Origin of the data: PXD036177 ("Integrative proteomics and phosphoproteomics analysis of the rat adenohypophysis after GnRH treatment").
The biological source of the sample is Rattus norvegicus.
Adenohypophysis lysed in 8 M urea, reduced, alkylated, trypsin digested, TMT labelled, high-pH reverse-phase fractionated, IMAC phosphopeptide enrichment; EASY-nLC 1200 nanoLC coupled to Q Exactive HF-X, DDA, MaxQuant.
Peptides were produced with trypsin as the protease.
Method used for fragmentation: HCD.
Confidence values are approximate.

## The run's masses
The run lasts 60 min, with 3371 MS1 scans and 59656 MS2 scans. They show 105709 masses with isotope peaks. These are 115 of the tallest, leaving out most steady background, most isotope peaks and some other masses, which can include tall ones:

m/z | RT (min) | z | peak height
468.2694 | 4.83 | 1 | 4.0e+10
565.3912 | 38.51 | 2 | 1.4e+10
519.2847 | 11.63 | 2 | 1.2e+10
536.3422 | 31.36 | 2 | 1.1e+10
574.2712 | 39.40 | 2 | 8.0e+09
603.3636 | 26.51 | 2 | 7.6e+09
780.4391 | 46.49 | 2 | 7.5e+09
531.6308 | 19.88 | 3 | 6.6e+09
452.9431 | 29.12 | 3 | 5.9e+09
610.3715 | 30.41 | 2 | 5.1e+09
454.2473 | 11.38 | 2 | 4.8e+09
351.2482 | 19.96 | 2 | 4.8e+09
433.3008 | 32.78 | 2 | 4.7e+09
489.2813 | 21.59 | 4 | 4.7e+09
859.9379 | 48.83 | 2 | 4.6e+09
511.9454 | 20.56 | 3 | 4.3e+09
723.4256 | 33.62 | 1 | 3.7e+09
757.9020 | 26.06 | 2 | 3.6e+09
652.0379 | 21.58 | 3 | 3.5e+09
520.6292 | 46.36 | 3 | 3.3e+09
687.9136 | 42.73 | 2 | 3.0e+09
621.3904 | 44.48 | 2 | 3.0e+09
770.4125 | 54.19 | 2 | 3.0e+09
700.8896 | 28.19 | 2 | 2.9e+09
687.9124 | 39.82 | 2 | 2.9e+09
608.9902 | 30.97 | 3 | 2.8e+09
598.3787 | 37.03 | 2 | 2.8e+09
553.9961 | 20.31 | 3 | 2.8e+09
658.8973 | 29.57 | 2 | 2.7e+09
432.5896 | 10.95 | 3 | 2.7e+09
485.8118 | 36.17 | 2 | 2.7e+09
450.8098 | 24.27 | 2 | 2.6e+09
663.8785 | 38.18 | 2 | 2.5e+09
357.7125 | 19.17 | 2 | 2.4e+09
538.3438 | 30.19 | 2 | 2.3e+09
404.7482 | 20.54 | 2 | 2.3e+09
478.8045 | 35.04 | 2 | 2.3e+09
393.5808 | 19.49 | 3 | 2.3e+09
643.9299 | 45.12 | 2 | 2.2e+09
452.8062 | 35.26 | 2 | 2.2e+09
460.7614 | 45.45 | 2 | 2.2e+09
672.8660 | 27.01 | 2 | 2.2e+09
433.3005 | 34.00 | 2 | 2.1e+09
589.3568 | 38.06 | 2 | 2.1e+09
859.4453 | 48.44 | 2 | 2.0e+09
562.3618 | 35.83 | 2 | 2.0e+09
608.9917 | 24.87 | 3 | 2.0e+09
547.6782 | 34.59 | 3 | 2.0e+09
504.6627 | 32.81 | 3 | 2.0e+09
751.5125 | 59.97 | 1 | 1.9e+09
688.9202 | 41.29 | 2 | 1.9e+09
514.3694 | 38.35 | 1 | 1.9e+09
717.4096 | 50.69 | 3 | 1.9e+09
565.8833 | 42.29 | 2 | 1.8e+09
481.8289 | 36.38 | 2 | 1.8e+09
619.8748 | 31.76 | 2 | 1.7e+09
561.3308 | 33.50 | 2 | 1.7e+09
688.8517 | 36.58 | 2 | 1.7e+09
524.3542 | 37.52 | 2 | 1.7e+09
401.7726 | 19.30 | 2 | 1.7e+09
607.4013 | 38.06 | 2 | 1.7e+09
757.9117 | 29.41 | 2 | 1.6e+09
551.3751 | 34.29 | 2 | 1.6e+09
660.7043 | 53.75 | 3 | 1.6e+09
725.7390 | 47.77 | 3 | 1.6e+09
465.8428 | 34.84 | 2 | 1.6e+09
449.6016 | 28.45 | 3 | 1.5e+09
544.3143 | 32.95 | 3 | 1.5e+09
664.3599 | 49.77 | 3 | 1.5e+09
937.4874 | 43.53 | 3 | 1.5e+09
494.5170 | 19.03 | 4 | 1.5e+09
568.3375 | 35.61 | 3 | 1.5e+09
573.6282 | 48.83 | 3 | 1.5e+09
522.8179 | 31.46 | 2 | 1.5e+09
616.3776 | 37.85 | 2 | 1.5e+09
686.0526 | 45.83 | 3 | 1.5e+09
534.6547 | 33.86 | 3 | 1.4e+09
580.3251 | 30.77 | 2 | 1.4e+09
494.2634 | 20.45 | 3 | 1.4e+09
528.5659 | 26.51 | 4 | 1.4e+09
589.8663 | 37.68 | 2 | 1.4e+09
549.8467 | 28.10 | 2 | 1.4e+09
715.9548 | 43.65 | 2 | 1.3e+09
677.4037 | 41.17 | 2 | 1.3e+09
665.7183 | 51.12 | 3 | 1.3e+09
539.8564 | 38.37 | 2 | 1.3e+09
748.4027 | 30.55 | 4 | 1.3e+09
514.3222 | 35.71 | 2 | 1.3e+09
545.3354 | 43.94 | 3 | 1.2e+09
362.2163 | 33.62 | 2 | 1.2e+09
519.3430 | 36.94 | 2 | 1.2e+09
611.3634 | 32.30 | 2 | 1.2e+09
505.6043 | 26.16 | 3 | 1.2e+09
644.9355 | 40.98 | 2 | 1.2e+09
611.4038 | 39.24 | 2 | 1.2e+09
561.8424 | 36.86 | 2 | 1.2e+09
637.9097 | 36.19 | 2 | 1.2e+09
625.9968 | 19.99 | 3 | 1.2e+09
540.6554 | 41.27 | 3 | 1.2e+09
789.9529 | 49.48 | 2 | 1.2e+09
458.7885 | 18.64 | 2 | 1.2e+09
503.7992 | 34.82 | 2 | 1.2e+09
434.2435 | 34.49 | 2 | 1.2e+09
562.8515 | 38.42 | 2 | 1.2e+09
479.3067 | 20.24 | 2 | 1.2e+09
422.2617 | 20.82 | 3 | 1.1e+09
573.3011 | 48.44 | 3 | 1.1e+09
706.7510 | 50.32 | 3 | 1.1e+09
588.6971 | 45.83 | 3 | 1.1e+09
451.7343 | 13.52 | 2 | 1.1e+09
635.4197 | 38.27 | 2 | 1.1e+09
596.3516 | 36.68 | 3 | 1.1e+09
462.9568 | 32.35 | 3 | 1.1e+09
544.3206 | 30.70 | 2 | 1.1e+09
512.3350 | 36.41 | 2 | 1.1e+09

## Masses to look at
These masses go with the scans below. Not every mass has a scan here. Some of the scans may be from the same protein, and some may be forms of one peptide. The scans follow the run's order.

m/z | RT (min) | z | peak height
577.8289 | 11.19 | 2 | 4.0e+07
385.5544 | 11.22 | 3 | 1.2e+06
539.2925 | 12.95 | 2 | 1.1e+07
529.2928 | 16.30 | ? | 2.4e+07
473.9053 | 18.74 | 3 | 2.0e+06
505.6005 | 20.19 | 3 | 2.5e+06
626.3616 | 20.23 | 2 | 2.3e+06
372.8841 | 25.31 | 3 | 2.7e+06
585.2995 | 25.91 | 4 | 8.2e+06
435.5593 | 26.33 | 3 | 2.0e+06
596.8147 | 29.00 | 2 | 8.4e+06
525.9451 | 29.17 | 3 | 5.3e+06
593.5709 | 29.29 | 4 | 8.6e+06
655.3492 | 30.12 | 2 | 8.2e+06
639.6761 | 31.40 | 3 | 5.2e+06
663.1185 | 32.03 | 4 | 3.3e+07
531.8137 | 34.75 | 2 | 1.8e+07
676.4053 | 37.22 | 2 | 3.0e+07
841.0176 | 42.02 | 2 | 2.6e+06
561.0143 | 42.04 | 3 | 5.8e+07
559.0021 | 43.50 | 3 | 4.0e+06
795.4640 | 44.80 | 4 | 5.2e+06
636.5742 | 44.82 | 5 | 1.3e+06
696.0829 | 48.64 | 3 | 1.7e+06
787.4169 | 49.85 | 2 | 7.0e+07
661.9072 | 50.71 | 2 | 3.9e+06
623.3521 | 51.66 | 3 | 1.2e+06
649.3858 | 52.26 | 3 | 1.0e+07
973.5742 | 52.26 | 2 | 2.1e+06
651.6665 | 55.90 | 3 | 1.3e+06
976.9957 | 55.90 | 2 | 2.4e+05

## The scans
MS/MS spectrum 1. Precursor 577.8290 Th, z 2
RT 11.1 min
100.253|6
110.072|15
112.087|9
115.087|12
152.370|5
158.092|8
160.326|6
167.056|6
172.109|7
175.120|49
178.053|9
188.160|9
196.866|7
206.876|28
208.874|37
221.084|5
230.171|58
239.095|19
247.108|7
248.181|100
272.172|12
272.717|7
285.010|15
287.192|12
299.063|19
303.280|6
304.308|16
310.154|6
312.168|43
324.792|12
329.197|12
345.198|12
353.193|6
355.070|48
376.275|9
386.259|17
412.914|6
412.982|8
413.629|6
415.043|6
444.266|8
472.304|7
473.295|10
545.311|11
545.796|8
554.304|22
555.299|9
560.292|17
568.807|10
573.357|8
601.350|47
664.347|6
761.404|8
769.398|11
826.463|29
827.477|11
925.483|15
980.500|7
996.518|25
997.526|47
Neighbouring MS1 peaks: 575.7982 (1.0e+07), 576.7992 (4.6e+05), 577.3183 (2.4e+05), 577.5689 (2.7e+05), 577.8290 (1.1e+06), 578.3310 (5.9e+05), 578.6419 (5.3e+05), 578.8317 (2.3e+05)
Possible identities:
1. (tmt)-GVSQPQPGR: confident, 99%
Protein: Transgelin-2 (Tagln2, Q5XFX0)
Labelled peaks:
* 175.120 = y1
* 329.197 = y3
* 554.304 = y5
* 769.398 = y7
* 287.192 = b1
* 386.259 = b2
* 473.295 = b3
* 601.350 = b4
* 826.463 = b6
* 158.092 = y1-NH3
* 312.168 = y3-NH3
* 573.357 = a4
* 112.087 = R-NH3 immonium
* 230.171 = intact tag

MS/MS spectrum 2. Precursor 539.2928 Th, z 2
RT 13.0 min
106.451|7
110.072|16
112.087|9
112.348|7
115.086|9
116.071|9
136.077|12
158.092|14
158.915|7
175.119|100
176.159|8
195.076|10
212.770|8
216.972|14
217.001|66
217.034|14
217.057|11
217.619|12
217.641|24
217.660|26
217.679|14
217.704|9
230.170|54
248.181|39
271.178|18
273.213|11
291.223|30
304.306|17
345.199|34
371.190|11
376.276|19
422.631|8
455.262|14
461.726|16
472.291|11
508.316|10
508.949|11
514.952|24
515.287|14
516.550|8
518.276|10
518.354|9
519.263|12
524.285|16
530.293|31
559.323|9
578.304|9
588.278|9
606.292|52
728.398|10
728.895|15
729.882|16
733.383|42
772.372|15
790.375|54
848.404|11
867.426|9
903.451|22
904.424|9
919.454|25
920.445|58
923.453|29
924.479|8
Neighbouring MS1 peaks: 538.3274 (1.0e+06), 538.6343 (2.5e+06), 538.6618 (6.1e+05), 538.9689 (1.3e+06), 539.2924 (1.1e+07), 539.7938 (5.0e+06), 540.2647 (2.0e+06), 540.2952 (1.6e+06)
Possible identities:
1. (tmt)-DSSSPSLR: likely, 65%
Protein: Serine/threonine-protein kinase mTOR (Mtor, P42346), if the peptide is right
Labelled peaks:
* 175.119 = y1
* 472.291 = y4
* 559.323 = y5
* 733.383 = y7
* 345.199 = b1
* 519.263 = b3
* 606.292 = b4
* 790.375 = b6
* 903.451 = b7
* 158.092 = y1-NH3
* 271.178 = y2-NH3
* 455.262 = y4-NH3
* 588.278 = b4-H2O
* 772.372 = b6-H2O
* 530.293 = precursor-H2O++
* 112.087 = R-NH3 immonium
* 230.170 = intact tag

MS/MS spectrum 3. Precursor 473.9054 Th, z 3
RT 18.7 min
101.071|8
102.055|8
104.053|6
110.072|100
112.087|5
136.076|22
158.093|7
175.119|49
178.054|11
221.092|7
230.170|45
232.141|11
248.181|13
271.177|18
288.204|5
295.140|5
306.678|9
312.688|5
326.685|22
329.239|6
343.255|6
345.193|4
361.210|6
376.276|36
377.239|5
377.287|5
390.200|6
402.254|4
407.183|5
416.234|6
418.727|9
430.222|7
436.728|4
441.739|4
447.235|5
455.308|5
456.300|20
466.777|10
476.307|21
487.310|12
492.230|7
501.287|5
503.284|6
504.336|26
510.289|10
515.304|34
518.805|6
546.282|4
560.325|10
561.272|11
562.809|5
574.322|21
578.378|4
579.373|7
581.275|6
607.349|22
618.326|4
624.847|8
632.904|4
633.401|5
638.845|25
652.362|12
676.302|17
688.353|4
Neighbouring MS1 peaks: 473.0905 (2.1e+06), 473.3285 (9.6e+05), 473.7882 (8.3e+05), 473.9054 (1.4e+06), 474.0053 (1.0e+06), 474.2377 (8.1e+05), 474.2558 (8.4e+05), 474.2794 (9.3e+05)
Possible identities:
1. (tmt)-VFMHDNSQGR: confident, 99%
Protein: Serine/threonine-protein kinase mTOR (Mtor, P42346)
Labelled peaks:
* 175.119 = y1
* 232.141 = y2
* 447.235 = y4
* 561.272 = y5
* 676.302 = y6
* 407.183 = y7++
* 329.239 = b1
* 476.307 = b2
* 607.349 = b3
* 430.222 = b5++
* 158.093 = y1-NH3
* 101.071 = Q immonium
* 104.053 = M immonium
* 110.072 = H immonium
* 112.087 = R-NH3 immonium
* 230.170 = intact tag

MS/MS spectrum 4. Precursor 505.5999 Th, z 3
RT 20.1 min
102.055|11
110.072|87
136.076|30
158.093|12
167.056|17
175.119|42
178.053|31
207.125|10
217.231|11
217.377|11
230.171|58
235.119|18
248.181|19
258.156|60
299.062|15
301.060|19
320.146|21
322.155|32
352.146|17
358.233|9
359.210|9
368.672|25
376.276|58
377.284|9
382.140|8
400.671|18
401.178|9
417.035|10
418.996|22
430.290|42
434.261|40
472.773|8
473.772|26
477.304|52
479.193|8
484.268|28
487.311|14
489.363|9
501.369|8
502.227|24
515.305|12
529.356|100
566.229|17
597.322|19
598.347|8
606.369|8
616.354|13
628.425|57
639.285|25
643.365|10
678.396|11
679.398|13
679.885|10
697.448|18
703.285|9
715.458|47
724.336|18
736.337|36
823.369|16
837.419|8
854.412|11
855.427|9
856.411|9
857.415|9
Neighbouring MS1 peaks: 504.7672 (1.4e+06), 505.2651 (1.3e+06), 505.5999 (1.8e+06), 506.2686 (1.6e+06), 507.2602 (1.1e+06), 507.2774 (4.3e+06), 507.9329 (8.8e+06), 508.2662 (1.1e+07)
Possible identities:
1. (tmt)-SLVVSPHEDM(ox)R: confident, 99%
Protein: Serine/threonine-protein kinase mTOR (Mtor, P42346)
Labelled peaks:
* 175.119 = y1
* 322.155 = y2
* 566.229 = y4
* 703.285 = y5
* 352.146 = y5++
* 400.671 = y6++
* 430.290 = b2
* 529.356 = b3
* 628.425 = b4
* 715.458 = b5
* 597.322 = b9++
* 158.093 = y1-NH3
* 258.156 = y2-CH4SO
* 502.227 = y4-CH4SO
* 639.285 = y5-CH4SO
* 320.146 = y5-CH4SO++
* 736.337 = y6-CH4SO
* 368.672 = y6-CH4SO++
* 823.369 = y7-CH4SO
* 697.448 = b5-H2O
* 484.268 = precursor-CH4SO+++
* 479.193 = internal PHED
* 102.055 = E immonium
* 110.072 = H immonium
* 230.171 = intact tag

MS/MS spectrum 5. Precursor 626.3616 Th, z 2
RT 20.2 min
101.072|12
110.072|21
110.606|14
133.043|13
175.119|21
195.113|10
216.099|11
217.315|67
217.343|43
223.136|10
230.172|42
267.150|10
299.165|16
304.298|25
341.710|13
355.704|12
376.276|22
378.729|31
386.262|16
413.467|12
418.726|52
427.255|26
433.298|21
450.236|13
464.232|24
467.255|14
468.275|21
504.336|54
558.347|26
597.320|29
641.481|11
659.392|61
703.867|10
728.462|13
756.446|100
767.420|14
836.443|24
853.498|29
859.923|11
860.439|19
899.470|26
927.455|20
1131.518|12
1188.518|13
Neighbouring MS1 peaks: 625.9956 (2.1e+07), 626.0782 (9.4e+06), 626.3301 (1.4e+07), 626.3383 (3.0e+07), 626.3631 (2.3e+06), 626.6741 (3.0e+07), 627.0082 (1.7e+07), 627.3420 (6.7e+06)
Possible identities: no peptide assigned

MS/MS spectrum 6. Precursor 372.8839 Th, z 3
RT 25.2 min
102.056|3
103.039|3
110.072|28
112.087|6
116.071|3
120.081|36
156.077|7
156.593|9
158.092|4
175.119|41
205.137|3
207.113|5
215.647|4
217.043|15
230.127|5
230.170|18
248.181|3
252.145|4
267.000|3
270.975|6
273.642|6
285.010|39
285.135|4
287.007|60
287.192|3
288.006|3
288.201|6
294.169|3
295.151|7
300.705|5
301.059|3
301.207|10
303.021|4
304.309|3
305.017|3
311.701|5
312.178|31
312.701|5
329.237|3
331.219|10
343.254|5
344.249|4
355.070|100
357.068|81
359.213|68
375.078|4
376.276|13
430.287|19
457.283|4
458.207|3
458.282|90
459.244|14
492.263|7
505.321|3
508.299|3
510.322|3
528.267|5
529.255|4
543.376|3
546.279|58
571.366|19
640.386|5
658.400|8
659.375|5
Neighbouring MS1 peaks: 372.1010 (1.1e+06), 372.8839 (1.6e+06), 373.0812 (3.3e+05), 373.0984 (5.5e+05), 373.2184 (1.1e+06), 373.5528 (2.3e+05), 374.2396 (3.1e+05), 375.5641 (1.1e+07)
Possible identities:
1. (tmt)-EVLSFHR: confident, 99%
Protein: RGD1565685 protein (Cxhxorf38, B1WBZ6)
Labelled peaks:
* 175.119 = y1
* 312.178 = y2
* 156.593 = y2++
* 459.244 = y3
* 230.127 = y3++
* 546.279 = y4
* 273.642 = y4++
* 359.213 = b1
* 458.282 = b2
* 571.366 = b3
* 658.400 = b4
* 158.092 = y1-NH3
* 294.169 = y2-H2O
* 295.151 = y2-NH3
* 528.267 = y4-H2O
* 529.255 = y4-NH3
* 640.386 = b4-H2O
* 331.219 = a1
* 430.287 = a2
* 543.376 = a3
* 285.135 = internal FH
* 102.056 = E immonium
* 110.072 = H immonium
* 112.087 = R-NH3 immonium
* 120.081 = F immonium
* 230.170 = intact tag

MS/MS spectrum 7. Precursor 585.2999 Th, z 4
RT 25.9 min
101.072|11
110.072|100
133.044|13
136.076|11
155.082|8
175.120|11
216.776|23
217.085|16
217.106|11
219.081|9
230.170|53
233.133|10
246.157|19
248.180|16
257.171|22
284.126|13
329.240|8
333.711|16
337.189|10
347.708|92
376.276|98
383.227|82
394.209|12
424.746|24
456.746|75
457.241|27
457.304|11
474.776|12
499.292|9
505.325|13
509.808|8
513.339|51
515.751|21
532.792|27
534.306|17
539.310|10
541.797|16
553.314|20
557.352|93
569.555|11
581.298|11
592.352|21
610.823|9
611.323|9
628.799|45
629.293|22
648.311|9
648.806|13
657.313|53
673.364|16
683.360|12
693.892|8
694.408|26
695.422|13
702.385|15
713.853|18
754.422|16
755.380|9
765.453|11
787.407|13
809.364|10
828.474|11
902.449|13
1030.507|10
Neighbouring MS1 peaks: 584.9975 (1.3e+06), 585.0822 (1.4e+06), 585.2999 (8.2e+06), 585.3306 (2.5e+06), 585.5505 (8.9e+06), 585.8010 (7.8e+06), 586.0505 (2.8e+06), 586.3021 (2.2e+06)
Possible identities:
1. (tmt)-VLDHAM(ox)IGPEGADNC(cam)HK(tmt): confident, 99%
Protein: Beta-catenin-like protein 1 (Ctnnbl1, Q4V8K2)
Labelled peaks:
* 376.276 = y1
* 513.339 = y2
* 257.171 = y2++
* 673.364 = y3
* 337.189 = y3++
* 787.407 = y4
* 394.209 = y4++
* 902.449 = y5
* 1030.507 = y7
* 515.751 = y7++
* 628.799 = y9++
* 657.313 = y10++
* 713.853 = y11++
* 329.240 = b1
* 557.352 = b3
* 694.408 = b4
* 347.708 = b4++
* 765.453 = b5
* 383.227 = b5++
* 456.746 = b6++
* 541.797 = b8++
* 683.360 = b11++
* 648.311 = y10-H2O++
* 648.806 = y10-NH3++
* 532.792 = b8-H2O++
* 155.082 = internal GP
* 219.081 = internal AM(ox)
* 284.126 = internal GPE
* 110.072 = H immonium
* 133.044 = C(cam) immonium
* 230.170 = intact tag

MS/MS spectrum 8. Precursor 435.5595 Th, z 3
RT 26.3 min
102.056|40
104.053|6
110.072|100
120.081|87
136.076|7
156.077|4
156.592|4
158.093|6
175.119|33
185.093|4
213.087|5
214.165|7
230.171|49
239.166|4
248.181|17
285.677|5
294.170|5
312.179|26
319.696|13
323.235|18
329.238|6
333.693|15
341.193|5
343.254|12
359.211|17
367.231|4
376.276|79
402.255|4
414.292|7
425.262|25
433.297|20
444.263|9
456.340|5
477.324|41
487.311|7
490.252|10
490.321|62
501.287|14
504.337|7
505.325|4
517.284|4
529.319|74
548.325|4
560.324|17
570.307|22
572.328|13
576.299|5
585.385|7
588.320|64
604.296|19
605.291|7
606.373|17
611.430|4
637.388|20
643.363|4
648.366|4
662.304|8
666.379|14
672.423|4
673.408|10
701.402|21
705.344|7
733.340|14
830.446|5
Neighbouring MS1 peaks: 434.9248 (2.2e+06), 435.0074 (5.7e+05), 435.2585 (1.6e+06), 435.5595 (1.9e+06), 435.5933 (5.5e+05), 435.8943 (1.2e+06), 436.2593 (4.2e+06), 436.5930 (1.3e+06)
Possible identities:
1. (tmt)-EMNEFIHR: confident, 99%
Protein: PNN interacting serine and arginine rich protein (Pnisr, F1MAQ8)
Labelled peaks:
* 175.119 = y1
* 312.179 = y2
* 156.592 = y2++
* 425.262 = y3
* 572.328 = y4
* 359.211 = b1
* 490.252 = b2
* 604.296 = b3
* 733.340 = b4
* 158.093 = y1-NH3
* 294.170 = y2-H2O
* 576.299 = a3
* 705.344 = a4
* 102.056 = E immonium
* 104.053 = M immonium
* 110.072 = H immonium
* 120.081 = F immonium
* 230.171 = intact tag
Likely co-fragmented peptide: (tmt)-LADHFGGK(tmt), 3+, precursor 434.92. Ions: y1 376.276, b2 414.292, y2 433.297, y3 490.321, b3 529.319, y4 637.388, b4 666.379

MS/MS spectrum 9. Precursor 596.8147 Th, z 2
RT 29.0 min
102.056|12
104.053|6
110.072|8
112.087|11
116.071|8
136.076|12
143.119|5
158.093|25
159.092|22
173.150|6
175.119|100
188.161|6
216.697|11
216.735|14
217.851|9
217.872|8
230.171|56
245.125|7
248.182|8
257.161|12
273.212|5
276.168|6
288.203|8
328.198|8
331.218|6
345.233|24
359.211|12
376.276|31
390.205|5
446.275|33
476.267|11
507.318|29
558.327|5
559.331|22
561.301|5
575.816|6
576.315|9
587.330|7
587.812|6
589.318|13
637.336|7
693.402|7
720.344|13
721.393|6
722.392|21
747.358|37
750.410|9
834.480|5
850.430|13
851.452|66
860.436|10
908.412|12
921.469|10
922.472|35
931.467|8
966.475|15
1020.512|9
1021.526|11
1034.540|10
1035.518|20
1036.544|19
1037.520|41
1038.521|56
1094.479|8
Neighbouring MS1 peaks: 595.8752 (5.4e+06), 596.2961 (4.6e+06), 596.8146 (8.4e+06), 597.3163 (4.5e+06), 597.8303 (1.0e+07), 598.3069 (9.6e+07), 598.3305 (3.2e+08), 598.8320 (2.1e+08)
Possible identities:
1. (tmt)-C(cam)LEDLASR: confident, 99%
Protein: Nuclear pore complex protein Nup85 (Nup85, Q4QQS8)
Labelled peaks:
* 175.119 = y1
* 446.275 = y4
* 561.301 = y5
* 390.205 = b1
* 747.358 = b4
* 860.436 = b5
* 931.467 = b6
* 158.093 = y1-NH3
* 245.125 = y2-NH3
* 587.812 = precursor-H2O++
* 102.056 = E immonium
* 112.087 = R-NH3 immonium
* 230.171 = intact tag

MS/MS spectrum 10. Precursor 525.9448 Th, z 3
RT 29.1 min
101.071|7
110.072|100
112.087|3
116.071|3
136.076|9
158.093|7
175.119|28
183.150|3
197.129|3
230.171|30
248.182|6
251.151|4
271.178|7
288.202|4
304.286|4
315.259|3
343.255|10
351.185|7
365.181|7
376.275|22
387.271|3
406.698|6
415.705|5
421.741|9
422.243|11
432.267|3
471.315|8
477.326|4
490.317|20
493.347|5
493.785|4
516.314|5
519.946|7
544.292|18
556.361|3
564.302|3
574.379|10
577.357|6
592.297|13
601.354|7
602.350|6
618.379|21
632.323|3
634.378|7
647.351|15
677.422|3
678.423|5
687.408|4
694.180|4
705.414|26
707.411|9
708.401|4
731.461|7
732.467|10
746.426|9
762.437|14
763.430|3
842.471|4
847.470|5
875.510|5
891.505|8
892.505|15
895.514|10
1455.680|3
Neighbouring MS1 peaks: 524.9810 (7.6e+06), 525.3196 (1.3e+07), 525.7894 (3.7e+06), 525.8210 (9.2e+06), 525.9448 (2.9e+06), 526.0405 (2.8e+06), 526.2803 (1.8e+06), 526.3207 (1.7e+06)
Possible identities:
1. (tmt)-TTC(cam)HTVMEVLR: confident, 99%
Protein: Serine/threonine-protein kinase mTOR (Mtor, P42346)
Labelled peaks:
* 175.119 = y1
* 288.202 = y2
* 387.271 = y3
* 516.314 = y4
* 647.351 = y5
* 746.426 = y6
* 847.470 = y7
* 432.267 = b2
* 592.297 = b3
* 365.181 = b4++
* 415.705 = b5++
* 158.093 = y1-NH3
* 271.178 = y2-NH3
* 406.698 = b5-H2O++
* 564.302 = a3
* 519.946 = precursor-H2O+++
* 110.072 = H immonium
* 112.087 = R-NH3 immonium
* 230.171 = intact tag
Likely co-fragmented peptide: (tmt)-IFSQHLQNK(tmt), 3+, precursor 524.98. Ions: y1 376.275, y2 490.317, b3 577.357, y3 618.379, b4 705.414, y4 731.461, b5 842.471

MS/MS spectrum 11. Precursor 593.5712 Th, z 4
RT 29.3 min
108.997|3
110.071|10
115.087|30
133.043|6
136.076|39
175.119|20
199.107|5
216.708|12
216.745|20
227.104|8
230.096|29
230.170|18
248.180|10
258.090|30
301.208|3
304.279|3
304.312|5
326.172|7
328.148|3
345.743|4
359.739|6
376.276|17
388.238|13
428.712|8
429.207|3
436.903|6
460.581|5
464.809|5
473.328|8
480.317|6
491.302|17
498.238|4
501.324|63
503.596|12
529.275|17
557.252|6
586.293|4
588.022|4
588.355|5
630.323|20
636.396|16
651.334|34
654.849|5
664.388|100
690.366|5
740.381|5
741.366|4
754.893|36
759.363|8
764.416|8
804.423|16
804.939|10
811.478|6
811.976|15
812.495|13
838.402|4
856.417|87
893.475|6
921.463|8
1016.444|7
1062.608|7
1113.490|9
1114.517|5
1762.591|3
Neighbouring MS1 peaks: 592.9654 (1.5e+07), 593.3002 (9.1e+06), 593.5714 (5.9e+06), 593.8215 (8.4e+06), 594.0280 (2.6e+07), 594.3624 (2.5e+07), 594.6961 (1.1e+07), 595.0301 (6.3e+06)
Possible identities:
1. (tmt)-YHYK(tmt)EEAEVIC(cam)DK(tmt): confident, 99%
Protein: N-acylneuraminate-9-phosphatase (Nanp, Q5M969)
Labelled peaks:
* 376.276 = y1
* 491.302 = y2
* 651.334 = y3
* 326.172 = y3++
* 764.416 = y4
* 654.849 = b6++
* 436.903 = b6+++
* 690.366 = b7++
* 460.581 = b7+++
* 754.893 = b8++
* 503.596 = b8+++
* 804.423 = b9++
* 110.071 = H immonium
* 133.043 = C(cam) immonium
* 136.076 = Y immonium
* 230.170 = intact tag
Likely co-fragmented peptide: (tmt)-ASLYPC(cam)PETPQER, 3+, precursor 592.97. Ions: y1 175.119, b2 388.238, b3 501.324, y4 529.275, y5 630.323, b4 664.388, y6 759.363, y7 856.417, b6 921.463, y8 1016.444, y9 1113.490

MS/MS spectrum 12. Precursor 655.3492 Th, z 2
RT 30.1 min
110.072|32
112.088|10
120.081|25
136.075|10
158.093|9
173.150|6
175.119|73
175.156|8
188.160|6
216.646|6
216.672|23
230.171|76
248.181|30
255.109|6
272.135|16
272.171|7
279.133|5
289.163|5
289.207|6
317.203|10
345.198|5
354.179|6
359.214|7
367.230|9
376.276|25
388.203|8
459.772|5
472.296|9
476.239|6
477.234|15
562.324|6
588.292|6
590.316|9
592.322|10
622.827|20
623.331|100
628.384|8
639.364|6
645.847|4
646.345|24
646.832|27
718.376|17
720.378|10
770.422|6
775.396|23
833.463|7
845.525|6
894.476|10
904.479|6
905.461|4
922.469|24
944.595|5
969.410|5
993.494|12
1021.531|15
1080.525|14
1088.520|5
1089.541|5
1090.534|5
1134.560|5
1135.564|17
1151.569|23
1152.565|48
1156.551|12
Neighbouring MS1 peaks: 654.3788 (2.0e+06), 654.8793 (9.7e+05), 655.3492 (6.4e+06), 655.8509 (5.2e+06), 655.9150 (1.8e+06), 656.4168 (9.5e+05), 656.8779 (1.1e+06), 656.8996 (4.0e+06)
Possible identities:
1. (tmt)-SC(cam)LQGFVNR: confident, 99%
Protein: RGD1565685 protein (Cxhxorf38, B1WBZ6)
Labelled peaks:
* 175.119 = y1
* 289.163 = y2
* 592.322 = y5
* 720.378 = y6
* 833.463 = y7
* 993.494 = y8
* 317.203 = b1
* 477.234 = b2
* 590.316 = b3
* 718.376 = b4
* 775.396 = b5
* 922.469 = b6
* 1021.531 = b7
* 158.093 = y1-NH3
* 272.135 = y2-NH3
* 289.207 = a1
* 562.324 = a3
* 894.476 = a6
* 646.345 = precursor-H2O++
* 646.832 = precursor-NH3++
* 112.088 = R-NH3 immonium
* 120.081 = F immonium
* 230.171 = intact tag

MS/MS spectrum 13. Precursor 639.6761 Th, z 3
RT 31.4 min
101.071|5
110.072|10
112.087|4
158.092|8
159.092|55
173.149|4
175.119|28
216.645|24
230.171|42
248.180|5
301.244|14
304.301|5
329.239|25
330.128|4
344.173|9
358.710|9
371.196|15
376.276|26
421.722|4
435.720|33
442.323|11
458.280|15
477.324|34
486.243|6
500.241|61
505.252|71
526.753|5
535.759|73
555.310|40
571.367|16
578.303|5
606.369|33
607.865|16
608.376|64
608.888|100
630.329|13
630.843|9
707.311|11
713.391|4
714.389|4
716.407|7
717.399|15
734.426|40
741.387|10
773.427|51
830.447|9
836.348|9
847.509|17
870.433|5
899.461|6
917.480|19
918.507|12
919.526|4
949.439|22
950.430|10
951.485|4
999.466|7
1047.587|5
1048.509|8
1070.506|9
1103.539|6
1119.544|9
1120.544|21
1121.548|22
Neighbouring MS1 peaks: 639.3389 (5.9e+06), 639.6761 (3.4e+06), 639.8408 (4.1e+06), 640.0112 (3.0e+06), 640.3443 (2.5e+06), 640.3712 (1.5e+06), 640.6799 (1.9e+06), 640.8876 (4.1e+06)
Possible identities:
1. (tmt)-TSHWEEAIQETK(tmt): confident, 99%
Protein: N-acylneuraminate-9-phosphatase (Nanp, Q5M969)
Labelled peaks:
* 376.276 = y1
* 477.324 = y2
* 606.369 = y3
* 734.426 = y4
* 847.509 = y5
* 1047.587 = y7
* 555.310 = b3
* 741.387 = b4
* 371.196 = b4++
* 870.433 = b5
* 435.720 = b5++
* 999.466 = b6
* 500.241 = b6++
* 1070.506 = b7
* 535.759 = b7++
* 716.407 = y4-H2O
* 717.399 = y4-NH3
* 358.710 = y4-H2O++
* 526.753 = b7-H2O++
* 713.391 = a4
* 330.128 = internal EEA
* 101.071 = Q immonium
* 110.072 = H immonium
* 159.092 = W immonium
* 230.171 = intact tag

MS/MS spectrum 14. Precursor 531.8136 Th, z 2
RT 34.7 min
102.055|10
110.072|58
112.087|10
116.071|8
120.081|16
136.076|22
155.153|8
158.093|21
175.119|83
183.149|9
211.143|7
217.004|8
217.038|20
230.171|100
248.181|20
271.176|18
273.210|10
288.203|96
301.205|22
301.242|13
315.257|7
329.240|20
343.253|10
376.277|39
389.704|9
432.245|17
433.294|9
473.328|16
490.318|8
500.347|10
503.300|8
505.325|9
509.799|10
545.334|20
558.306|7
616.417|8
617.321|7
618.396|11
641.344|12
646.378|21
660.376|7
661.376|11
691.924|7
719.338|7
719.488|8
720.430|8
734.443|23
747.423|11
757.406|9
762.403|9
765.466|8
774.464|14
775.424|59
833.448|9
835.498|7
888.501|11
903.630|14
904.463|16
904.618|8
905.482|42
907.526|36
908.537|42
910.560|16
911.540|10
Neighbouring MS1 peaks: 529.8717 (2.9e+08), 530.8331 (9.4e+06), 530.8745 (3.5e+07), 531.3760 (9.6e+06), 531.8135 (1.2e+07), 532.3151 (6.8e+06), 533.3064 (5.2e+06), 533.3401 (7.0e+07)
Possible identities:
1. (tmt)-AMLTELR: probable, 95%
Protein: N-acylneuraminate-9-phosphatase (Nanp, Q5M969)
Labelled peaks:
* 175.119 = y1
* 288.203 = y2
* 301.205 = b1
* 432.245 = b2
* 545.334 = b3
* 646.378 = b4
* 775.424 = b5
* 888.501 = b6
* 158.093 = y1-NH3
* 271.176 = y2-NH3
* 757.406 = b5-H2O
* 273.210 = a1
* 747.423 = a5
* 102.055 = E immonium
* 112.087 = R-NH3 immonium
* 230.171 = intact tag

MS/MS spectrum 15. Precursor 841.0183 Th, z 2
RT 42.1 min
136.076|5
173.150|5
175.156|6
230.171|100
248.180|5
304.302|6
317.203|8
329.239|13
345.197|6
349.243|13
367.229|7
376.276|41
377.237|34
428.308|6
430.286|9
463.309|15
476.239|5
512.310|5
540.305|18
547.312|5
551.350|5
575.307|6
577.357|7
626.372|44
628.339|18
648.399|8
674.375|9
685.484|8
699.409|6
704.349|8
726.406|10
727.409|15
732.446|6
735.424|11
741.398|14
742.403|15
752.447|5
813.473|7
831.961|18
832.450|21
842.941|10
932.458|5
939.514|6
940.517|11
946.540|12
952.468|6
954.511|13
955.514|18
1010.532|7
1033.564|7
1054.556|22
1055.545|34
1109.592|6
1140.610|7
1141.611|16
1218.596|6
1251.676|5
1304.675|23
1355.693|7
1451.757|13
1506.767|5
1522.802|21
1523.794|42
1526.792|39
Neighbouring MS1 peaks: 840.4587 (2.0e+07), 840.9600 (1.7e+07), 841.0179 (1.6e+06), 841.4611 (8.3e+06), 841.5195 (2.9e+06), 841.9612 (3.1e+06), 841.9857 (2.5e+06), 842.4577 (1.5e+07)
Possible identities:
1. (tmt)-HLAISNMPLVK(tmt): probable, 85%
Protein: Endoplasmic reticulum aminopeptidase 1 (Erap1, Q9JJ22)
Labelled peaks:
* 376.276 = y1
* 685.484 = y4
* 367.229 = b1
* 551.350 = b3
* 230.171 = intact tag
Likely co-fragmented peptide: (tmt)-FYSVNVDYSK(tmt), 2+, precursor 840.46. Ions: y2 463.309, b2 540.305, y3 626.372, b4 726.406, y4 741.398, b6 939.514, y6 954.511, y8 1140.610

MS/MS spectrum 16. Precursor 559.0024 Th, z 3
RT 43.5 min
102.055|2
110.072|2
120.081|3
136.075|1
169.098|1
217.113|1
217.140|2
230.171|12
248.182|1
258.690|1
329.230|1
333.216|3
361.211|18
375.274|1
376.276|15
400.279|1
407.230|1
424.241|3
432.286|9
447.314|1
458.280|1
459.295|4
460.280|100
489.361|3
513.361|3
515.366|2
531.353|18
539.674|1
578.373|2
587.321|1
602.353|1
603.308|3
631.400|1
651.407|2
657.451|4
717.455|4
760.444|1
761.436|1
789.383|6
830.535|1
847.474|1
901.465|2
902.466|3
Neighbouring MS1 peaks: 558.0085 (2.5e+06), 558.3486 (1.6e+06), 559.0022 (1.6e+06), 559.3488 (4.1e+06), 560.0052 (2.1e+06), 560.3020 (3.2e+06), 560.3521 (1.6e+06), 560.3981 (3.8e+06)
Possible identities:
1. (tmt)-IMQETSVPALK(tmt): probable, 90%
Protein: Nuclear FMR1 interacting protein 2 (Nufip2, D3ZC82)
Labelled peaks:
* 376.276 = y1
* 489.361 = y2
* 657.451 = y4
* 329.230 = y4++
* 602.353 = b3
* 901.465 = b6-H2O
* 102.055 = E immonium
* 230.171 = intact tag

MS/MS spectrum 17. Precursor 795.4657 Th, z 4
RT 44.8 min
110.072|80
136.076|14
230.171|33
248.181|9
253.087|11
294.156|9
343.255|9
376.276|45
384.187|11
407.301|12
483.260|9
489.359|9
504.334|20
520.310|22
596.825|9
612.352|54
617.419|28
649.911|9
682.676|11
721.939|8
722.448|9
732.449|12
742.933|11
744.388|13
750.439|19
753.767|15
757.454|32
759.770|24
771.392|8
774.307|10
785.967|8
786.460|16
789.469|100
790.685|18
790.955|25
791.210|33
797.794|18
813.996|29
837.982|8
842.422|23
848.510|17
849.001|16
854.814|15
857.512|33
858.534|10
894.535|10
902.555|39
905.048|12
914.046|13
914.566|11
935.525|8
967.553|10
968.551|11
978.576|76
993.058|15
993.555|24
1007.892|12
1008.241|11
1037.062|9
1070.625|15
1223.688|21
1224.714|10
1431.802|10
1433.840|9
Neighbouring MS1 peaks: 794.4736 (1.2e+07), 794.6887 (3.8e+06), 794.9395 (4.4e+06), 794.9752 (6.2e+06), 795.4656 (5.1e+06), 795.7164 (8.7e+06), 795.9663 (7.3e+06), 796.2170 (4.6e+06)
Possible identities:
1. (tmt)-ILK(tmt)PGTTESGALSLEPSHIGDLQK(tmt): confident, 99%
Protein: Nuclear FMR1 interacting protein 2 (Nufip2, D3ZC82)
Labelled peaks:
* 376.276 = y1
* 504.334 = y2
* 617.419 = y3
* 732.449 = y4
* 789.469 = y5
* 902.555 = y6
* 520.310 = y7++
* 1223.688 = y9
* 612.352 = y9++
* 343.255 = b1
* 407.301 = b3++
* 649.911 = b8++
* 721.939 = b10++
* 757.454 = b11++
* 813.996 = b12++
* 857.512 = b13++
* 914.046 = b14++
* 978.576 = b15++
* 1070.625 = b17++
* 759.770 = b18+++
* 854.814 = b21+++
* 848.510 = b13-H2O++
* 849.001 = b13-NH3++
* 905.048 = b14-H2O++
* 790.955 = precursor-H2O++++
* 791.210 = precursor-NH3++++
* 110.072 = H immonium
* 230.171 = intact tag

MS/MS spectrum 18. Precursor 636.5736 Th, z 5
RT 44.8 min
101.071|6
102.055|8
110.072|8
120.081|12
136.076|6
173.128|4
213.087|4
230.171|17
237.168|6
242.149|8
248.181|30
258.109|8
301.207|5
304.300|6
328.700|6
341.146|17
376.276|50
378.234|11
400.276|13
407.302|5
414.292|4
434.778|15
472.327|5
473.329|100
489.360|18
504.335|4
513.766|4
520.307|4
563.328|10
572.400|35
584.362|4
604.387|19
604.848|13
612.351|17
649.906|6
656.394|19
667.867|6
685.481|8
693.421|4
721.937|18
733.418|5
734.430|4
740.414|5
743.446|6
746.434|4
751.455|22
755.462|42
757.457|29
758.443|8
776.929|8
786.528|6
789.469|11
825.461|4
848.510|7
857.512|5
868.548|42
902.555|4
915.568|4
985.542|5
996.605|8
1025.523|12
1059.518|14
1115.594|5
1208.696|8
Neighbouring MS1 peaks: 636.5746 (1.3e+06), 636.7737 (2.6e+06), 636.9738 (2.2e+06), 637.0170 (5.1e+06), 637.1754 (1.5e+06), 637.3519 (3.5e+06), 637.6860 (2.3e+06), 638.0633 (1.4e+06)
Same neutral mass as scan 17, in a different charge state and at about the same time. Shared peaks include scan 17's b11++, b13++, y1, y2, y5, y6, y7++ and y9++.
Possible identities:
1. (tmt)-ILK(tmt)PGTTESGALSLEPSHIGDLQK(tmt): confident, 99%
Protein: Nuclear FMR1 interacting protein 2 (Nufip2, D3ZC82)
Labelled peaks:
* 376.276 = y1
* 504.335 = y2
* 789.469 = y5
* 902.555 = y6
* 520.307 = y7++
* 612.351 = y9++
* 733.418 = y11++
* 776.929 = y12++
* 407.302 = b3++
* 649.906 = b8++
* 693.421 = b9++
* 721.937 = b10++
* 757.457 = b11++
* 857.512 = b13++
* 667.867 = y10-H2O++
* 848.510 = b13-H2O++
* 242.149 = internal GAL
* 101.071 = Q immonium
* 102.055 = E immonium
* 110.072 = H immonium
* 230.171 = intact tag

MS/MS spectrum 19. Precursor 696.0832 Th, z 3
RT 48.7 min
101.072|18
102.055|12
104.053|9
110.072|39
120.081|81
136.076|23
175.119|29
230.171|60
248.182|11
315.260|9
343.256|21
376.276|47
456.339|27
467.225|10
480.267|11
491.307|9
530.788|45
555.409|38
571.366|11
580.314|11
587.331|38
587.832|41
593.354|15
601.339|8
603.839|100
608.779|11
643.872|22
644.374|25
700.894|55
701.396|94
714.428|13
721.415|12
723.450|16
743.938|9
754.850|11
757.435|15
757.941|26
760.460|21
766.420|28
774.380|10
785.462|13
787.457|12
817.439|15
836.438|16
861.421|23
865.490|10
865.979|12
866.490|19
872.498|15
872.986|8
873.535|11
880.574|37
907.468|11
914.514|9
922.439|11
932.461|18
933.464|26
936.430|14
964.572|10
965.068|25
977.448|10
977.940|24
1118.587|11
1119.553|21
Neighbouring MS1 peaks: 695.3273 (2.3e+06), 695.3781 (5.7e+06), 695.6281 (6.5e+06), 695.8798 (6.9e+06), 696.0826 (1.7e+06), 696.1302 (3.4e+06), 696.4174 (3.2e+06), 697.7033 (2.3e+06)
Possible identities:
1. (tmt)-LLVPLDLGPYREDK(tmt): probable, 90%
Protein: UV-stimulated scaffold protein A (Uvssa, D3ZND0)
Labelled peaks:
* 376.276 = y1
* 491.307 = y2
* 603.839 = y8++
* 766.420 = y11++
* 872.498 = y13++
* 343.256 = b1
* 456.339 = b2
* 555.409 = b3
* 880.574 = b6
* 315.260 = a1
* 102.055 = E immonium
* 136.076 = Y immonium
* 230.171 = intact tag
Likely co-fragmented peptide: (tmt)-QDK(tmt)DDIINIFSVASGHLYER, 4+, precursor 695.38. Ions: y1 175.119, y3 467.225, y4 580.314, y7 861.421, y8 932.461

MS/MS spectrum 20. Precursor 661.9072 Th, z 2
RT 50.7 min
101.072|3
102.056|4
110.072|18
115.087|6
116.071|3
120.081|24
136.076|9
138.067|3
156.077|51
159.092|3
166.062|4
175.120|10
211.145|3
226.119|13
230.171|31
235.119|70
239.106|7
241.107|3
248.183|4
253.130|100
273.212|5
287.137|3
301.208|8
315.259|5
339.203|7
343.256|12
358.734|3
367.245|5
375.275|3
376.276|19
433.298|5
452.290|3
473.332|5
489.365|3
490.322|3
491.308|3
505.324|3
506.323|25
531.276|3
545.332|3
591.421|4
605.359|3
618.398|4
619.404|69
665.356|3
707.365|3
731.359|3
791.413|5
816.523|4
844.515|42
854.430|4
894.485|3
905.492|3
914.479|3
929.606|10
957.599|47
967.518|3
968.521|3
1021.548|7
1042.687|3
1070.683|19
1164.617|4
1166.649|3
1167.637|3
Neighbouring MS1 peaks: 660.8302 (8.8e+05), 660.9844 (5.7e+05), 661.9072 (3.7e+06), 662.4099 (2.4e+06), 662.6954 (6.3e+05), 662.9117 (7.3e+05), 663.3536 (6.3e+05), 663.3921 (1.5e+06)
Possible identities:
1. (tmt)-LYLPQLIPH: confident, 99%
Protein: Serine/threonine-protein kinase mTOR (Mtor, P42346)
Labelled peaks:
* 156.077 = y1
* 253.130 = y2
* 343.256 = b1
* 506.323 = b2
* 619.404 = b3
* 844.515 = b5
* 957.599 = b6
* 1070.683 = b7
* 138.067 = y1-H2O
* 235.119 = y2-H2O
* 315.259 = a1
* 816.523 = a5
* 929.606 = a6
* 1042.687 = a7
* 211.145 = internal LP
* 226.119 = internal PQ
* 339.203 = internal LPQ
* 452.290 = internal LPQL
* 101.072 = Q immonium
* 110.072 = H immonium
* 136.076 = Y immonium
* 230.171 = intact tag

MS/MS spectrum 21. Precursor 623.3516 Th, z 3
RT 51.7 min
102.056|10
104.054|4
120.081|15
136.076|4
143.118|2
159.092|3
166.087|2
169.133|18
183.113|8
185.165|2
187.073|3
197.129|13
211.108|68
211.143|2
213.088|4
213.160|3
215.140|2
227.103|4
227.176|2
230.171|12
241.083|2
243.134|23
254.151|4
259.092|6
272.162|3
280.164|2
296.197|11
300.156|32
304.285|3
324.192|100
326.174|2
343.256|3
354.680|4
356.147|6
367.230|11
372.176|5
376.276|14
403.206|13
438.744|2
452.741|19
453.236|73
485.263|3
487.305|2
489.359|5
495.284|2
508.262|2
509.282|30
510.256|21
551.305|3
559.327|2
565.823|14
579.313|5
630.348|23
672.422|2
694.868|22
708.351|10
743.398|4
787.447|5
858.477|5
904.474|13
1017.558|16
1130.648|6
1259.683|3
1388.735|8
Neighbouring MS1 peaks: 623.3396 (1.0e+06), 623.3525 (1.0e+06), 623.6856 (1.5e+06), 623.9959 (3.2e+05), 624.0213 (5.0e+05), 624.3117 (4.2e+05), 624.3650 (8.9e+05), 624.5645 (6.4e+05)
Possible identities:
1. (tmt)-ISQSPFQITTC(cam)K(tmt): unlikely, 35%
Protein: Angiogenin ribonuclease 2 (Ang2, Q5GAM5), if the peptide is right
Labelled peaks:
* 376.276 = y1
* 343.256 = b1
* 1017.558 = b7
* 1130.648 = b8
* 120.081 = F immonium
* 230.171 = intact tag

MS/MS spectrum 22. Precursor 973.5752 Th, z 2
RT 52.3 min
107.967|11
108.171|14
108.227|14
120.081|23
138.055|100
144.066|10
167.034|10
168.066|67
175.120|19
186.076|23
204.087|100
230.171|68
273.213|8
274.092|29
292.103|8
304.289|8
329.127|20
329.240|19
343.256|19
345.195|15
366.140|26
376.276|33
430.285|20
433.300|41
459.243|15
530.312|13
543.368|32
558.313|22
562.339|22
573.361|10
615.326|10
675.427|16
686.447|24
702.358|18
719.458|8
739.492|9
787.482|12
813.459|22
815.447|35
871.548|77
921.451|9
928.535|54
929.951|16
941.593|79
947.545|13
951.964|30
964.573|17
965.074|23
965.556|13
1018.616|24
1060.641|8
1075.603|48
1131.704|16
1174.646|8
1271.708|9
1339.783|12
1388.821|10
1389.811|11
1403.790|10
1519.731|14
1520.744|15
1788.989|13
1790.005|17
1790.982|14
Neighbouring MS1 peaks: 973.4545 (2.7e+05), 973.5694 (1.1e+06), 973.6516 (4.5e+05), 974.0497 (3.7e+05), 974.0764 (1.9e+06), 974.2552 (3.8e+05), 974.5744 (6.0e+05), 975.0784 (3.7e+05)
Possible identities:
1. (tmt)-DNVGSLLFPVIEGK(tmt): confident, 99%
Protein: Similar to GPI7 (Predicted) (Pigg, A6KPG3)
Labelled peaks:
* 376.276 = y1
* 433.300 = y2
* 562.339 = y3
* 675.427 = y4
* 871.548 = y6
* 1018.616 = y7
* 1131.704 = y8
* 1388.821 = y11
* 345.195 = b1
* 459.243 = b2
* 558.313 = b3
* 615.326 = b4
* 702.358 = b5
* 815.447 = b6
* 928.535 = b7
* 1075.603 = b8
* 1271.708 = b10
* 530.312 = a3
* 964.573 = precursor-H2O++
* 965.074 = precursor-NH3++
* 120.081 = F immonium
* 230.171 = intact tag

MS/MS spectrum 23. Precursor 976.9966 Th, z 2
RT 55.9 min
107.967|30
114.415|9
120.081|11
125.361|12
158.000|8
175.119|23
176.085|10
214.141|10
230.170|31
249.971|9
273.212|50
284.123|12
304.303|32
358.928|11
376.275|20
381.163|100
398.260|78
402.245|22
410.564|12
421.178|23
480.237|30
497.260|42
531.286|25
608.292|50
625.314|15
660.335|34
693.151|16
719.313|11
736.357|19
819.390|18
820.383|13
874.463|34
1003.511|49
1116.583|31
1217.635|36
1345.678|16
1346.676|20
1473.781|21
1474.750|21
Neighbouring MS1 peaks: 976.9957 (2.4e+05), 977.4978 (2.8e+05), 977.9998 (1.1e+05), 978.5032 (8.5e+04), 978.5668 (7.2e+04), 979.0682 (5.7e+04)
Possible identities:
1. (tmt)-C(triox)VQQTIETIEENIR: probable, 90%
Protein: Endoplasmic reticulum aminopeptidase 1 (Erap1, Q9JJ22)
Labelled peaks:
* 175.119 = y1
* 402.245 = y3
* 531.286 = y4
* 660.335 = y5
* 874.463 = y7
* 1003.511 = y8
* 1116.583 = y9
* 1217.635 = y10
* 1345.678 = y11
* 1473.781 = y12
* 381.163 = b1
* 480.237 = b2
* 608.292 = b3
* 736.357 = b4
* 719.313 = b4-NH3
* 819.390 = b5-H2O
* 820.383 = b5-NH3
* 230.170 = intact tag
* 1346.676 = y11 isotope

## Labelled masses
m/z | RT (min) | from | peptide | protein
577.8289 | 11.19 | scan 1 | (tmt)-GVSQPQPGR | Tagln2
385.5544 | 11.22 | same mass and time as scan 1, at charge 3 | (tmt)-GVSQPQPGR | Tagln2
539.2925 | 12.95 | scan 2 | (tmt)-DSSSPSLR (uncertain) | Mtor, if the peptide is right
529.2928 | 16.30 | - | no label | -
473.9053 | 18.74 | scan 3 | (tmt)-VFMHDNSQGR | Mtor
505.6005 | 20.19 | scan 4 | (tmt)-SLVVSPHEDM(ox)R | Mtor
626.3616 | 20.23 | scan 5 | no label | -
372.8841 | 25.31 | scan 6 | (tmt)-EVLSFHR | Cxhxorf38
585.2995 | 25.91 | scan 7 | (tmt)-VLDHAM(ox)IGPEGADNC(cam)HK(tmt) | Ctnnbl1
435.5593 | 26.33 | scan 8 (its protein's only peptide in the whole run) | (tmt)-EMNEFIHR | Pnisr (rests on one peptide)
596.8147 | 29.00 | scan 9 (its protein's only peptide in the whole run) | (tmt)-C(cam)LEDLASR | Nup85 (rests on one peptide)
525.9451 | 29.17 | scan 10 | (tmt)-TTC(cam)HTVMEVLR | Mtor
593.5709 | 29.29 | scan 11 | (tmt)-YHYK(tmt)EEAEVIC(cam)DK(tmt) | Nanp
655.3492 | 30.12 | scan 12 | (tmt)-SC(cam)LQGFVNR | Cxhxorf38
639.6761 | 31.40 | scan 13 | (tmt)-TSHWEEAIQETK(tmt) | Nanp
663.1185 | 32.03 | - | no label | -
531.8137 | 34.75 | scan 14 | (tmt)-AMLTELR | Nanp
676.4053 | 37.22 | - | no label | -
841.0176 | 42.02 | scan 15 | (tmt)-HLAISNMPLVK(tmt) | Erap1
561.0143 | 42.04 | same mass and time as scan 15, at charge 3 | (tmt)-HLAISNMPLVK(tmt) | Erap1
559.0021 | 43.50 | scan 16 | (tmt)-IMQETSVPALK(tmt) | Nufip2
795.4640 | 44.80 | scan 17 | (tmt)-ILK(tmt)PGTTESGALSLEPSHIGDLQK(tmt) | Nufip2
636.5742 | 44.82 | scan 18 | (tmt)-ILK(tmt)PGTTESGALSLEPSHIGDLQK(tmt) | Nufip2
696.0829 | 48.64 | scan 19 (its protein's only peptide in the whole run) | (tmt)-LLVPLDLGPYREDK(tmt) | Uvssa (rests on one peptide)
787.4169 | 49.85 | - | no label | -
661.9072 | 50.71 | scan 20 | (tmt)-LYLPQLIPH | Mtor
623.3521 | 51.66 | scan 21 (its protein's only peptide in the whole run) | (tmt)-ISQSPFQITTC(cam)K(tmt) (only a guess) | Ang2, if the peptide is right (rests on one peptide)
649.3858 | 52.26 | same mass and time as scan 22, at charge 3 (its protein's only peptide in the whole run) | (tmt)-DNVGSLLFPVIEGK(tmt) | Pigg (rests on one peptide)
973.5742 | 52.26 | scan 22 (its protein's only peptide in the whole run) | (tmt)-DNVGSLLFPVIEGK(tmt) | Pigg (rests on one peptide)
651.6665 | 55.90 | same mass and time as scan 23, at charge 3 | (tmt)-C(triox)VQQTIETIEENIR | Erap1
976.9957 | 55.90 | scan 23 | (tmt)-C(triox)VQQTIETIEENIR | Erap1

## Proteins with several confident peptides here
- Scans 3, 4, 10 and 20: 4 peptides of Serine/threonine-protein kinase mTOR (Mtor, P42346). These scans cover residues 1069-1077, 1081-1090, 1641-1651 and 2398-2408 of its 2549 residues. Scan 2 may belong here too.
- Scans 6 and 12: 2 peptides of RGD1565685 protein (Cxhxorf38, B1WBZ6). These scans cover residues 30-45 of its 320 residues.
- Scans 11, 13 and 14: 3 peptides of N-acylneuraminate-9-phosphatase (Nanp, Q5M969). These scans cover residues 39-51, 73-84 and 116-122 of its 248 residues.
- Scans 15 and 23: 2 peptides of Endoplasmic reticulum aminopeptidase 1 (Erap1, Q9JJ22). These scans cover residues 202-212 and 896-909 of its 930 residues.
- Scans 16, 17 and 18: 2 peptides of Nuclear FMR1 interacting protein 2 (Nufip2, D3ZC82). These scans cover residues 244-254 and 576-599 of its 691 residues.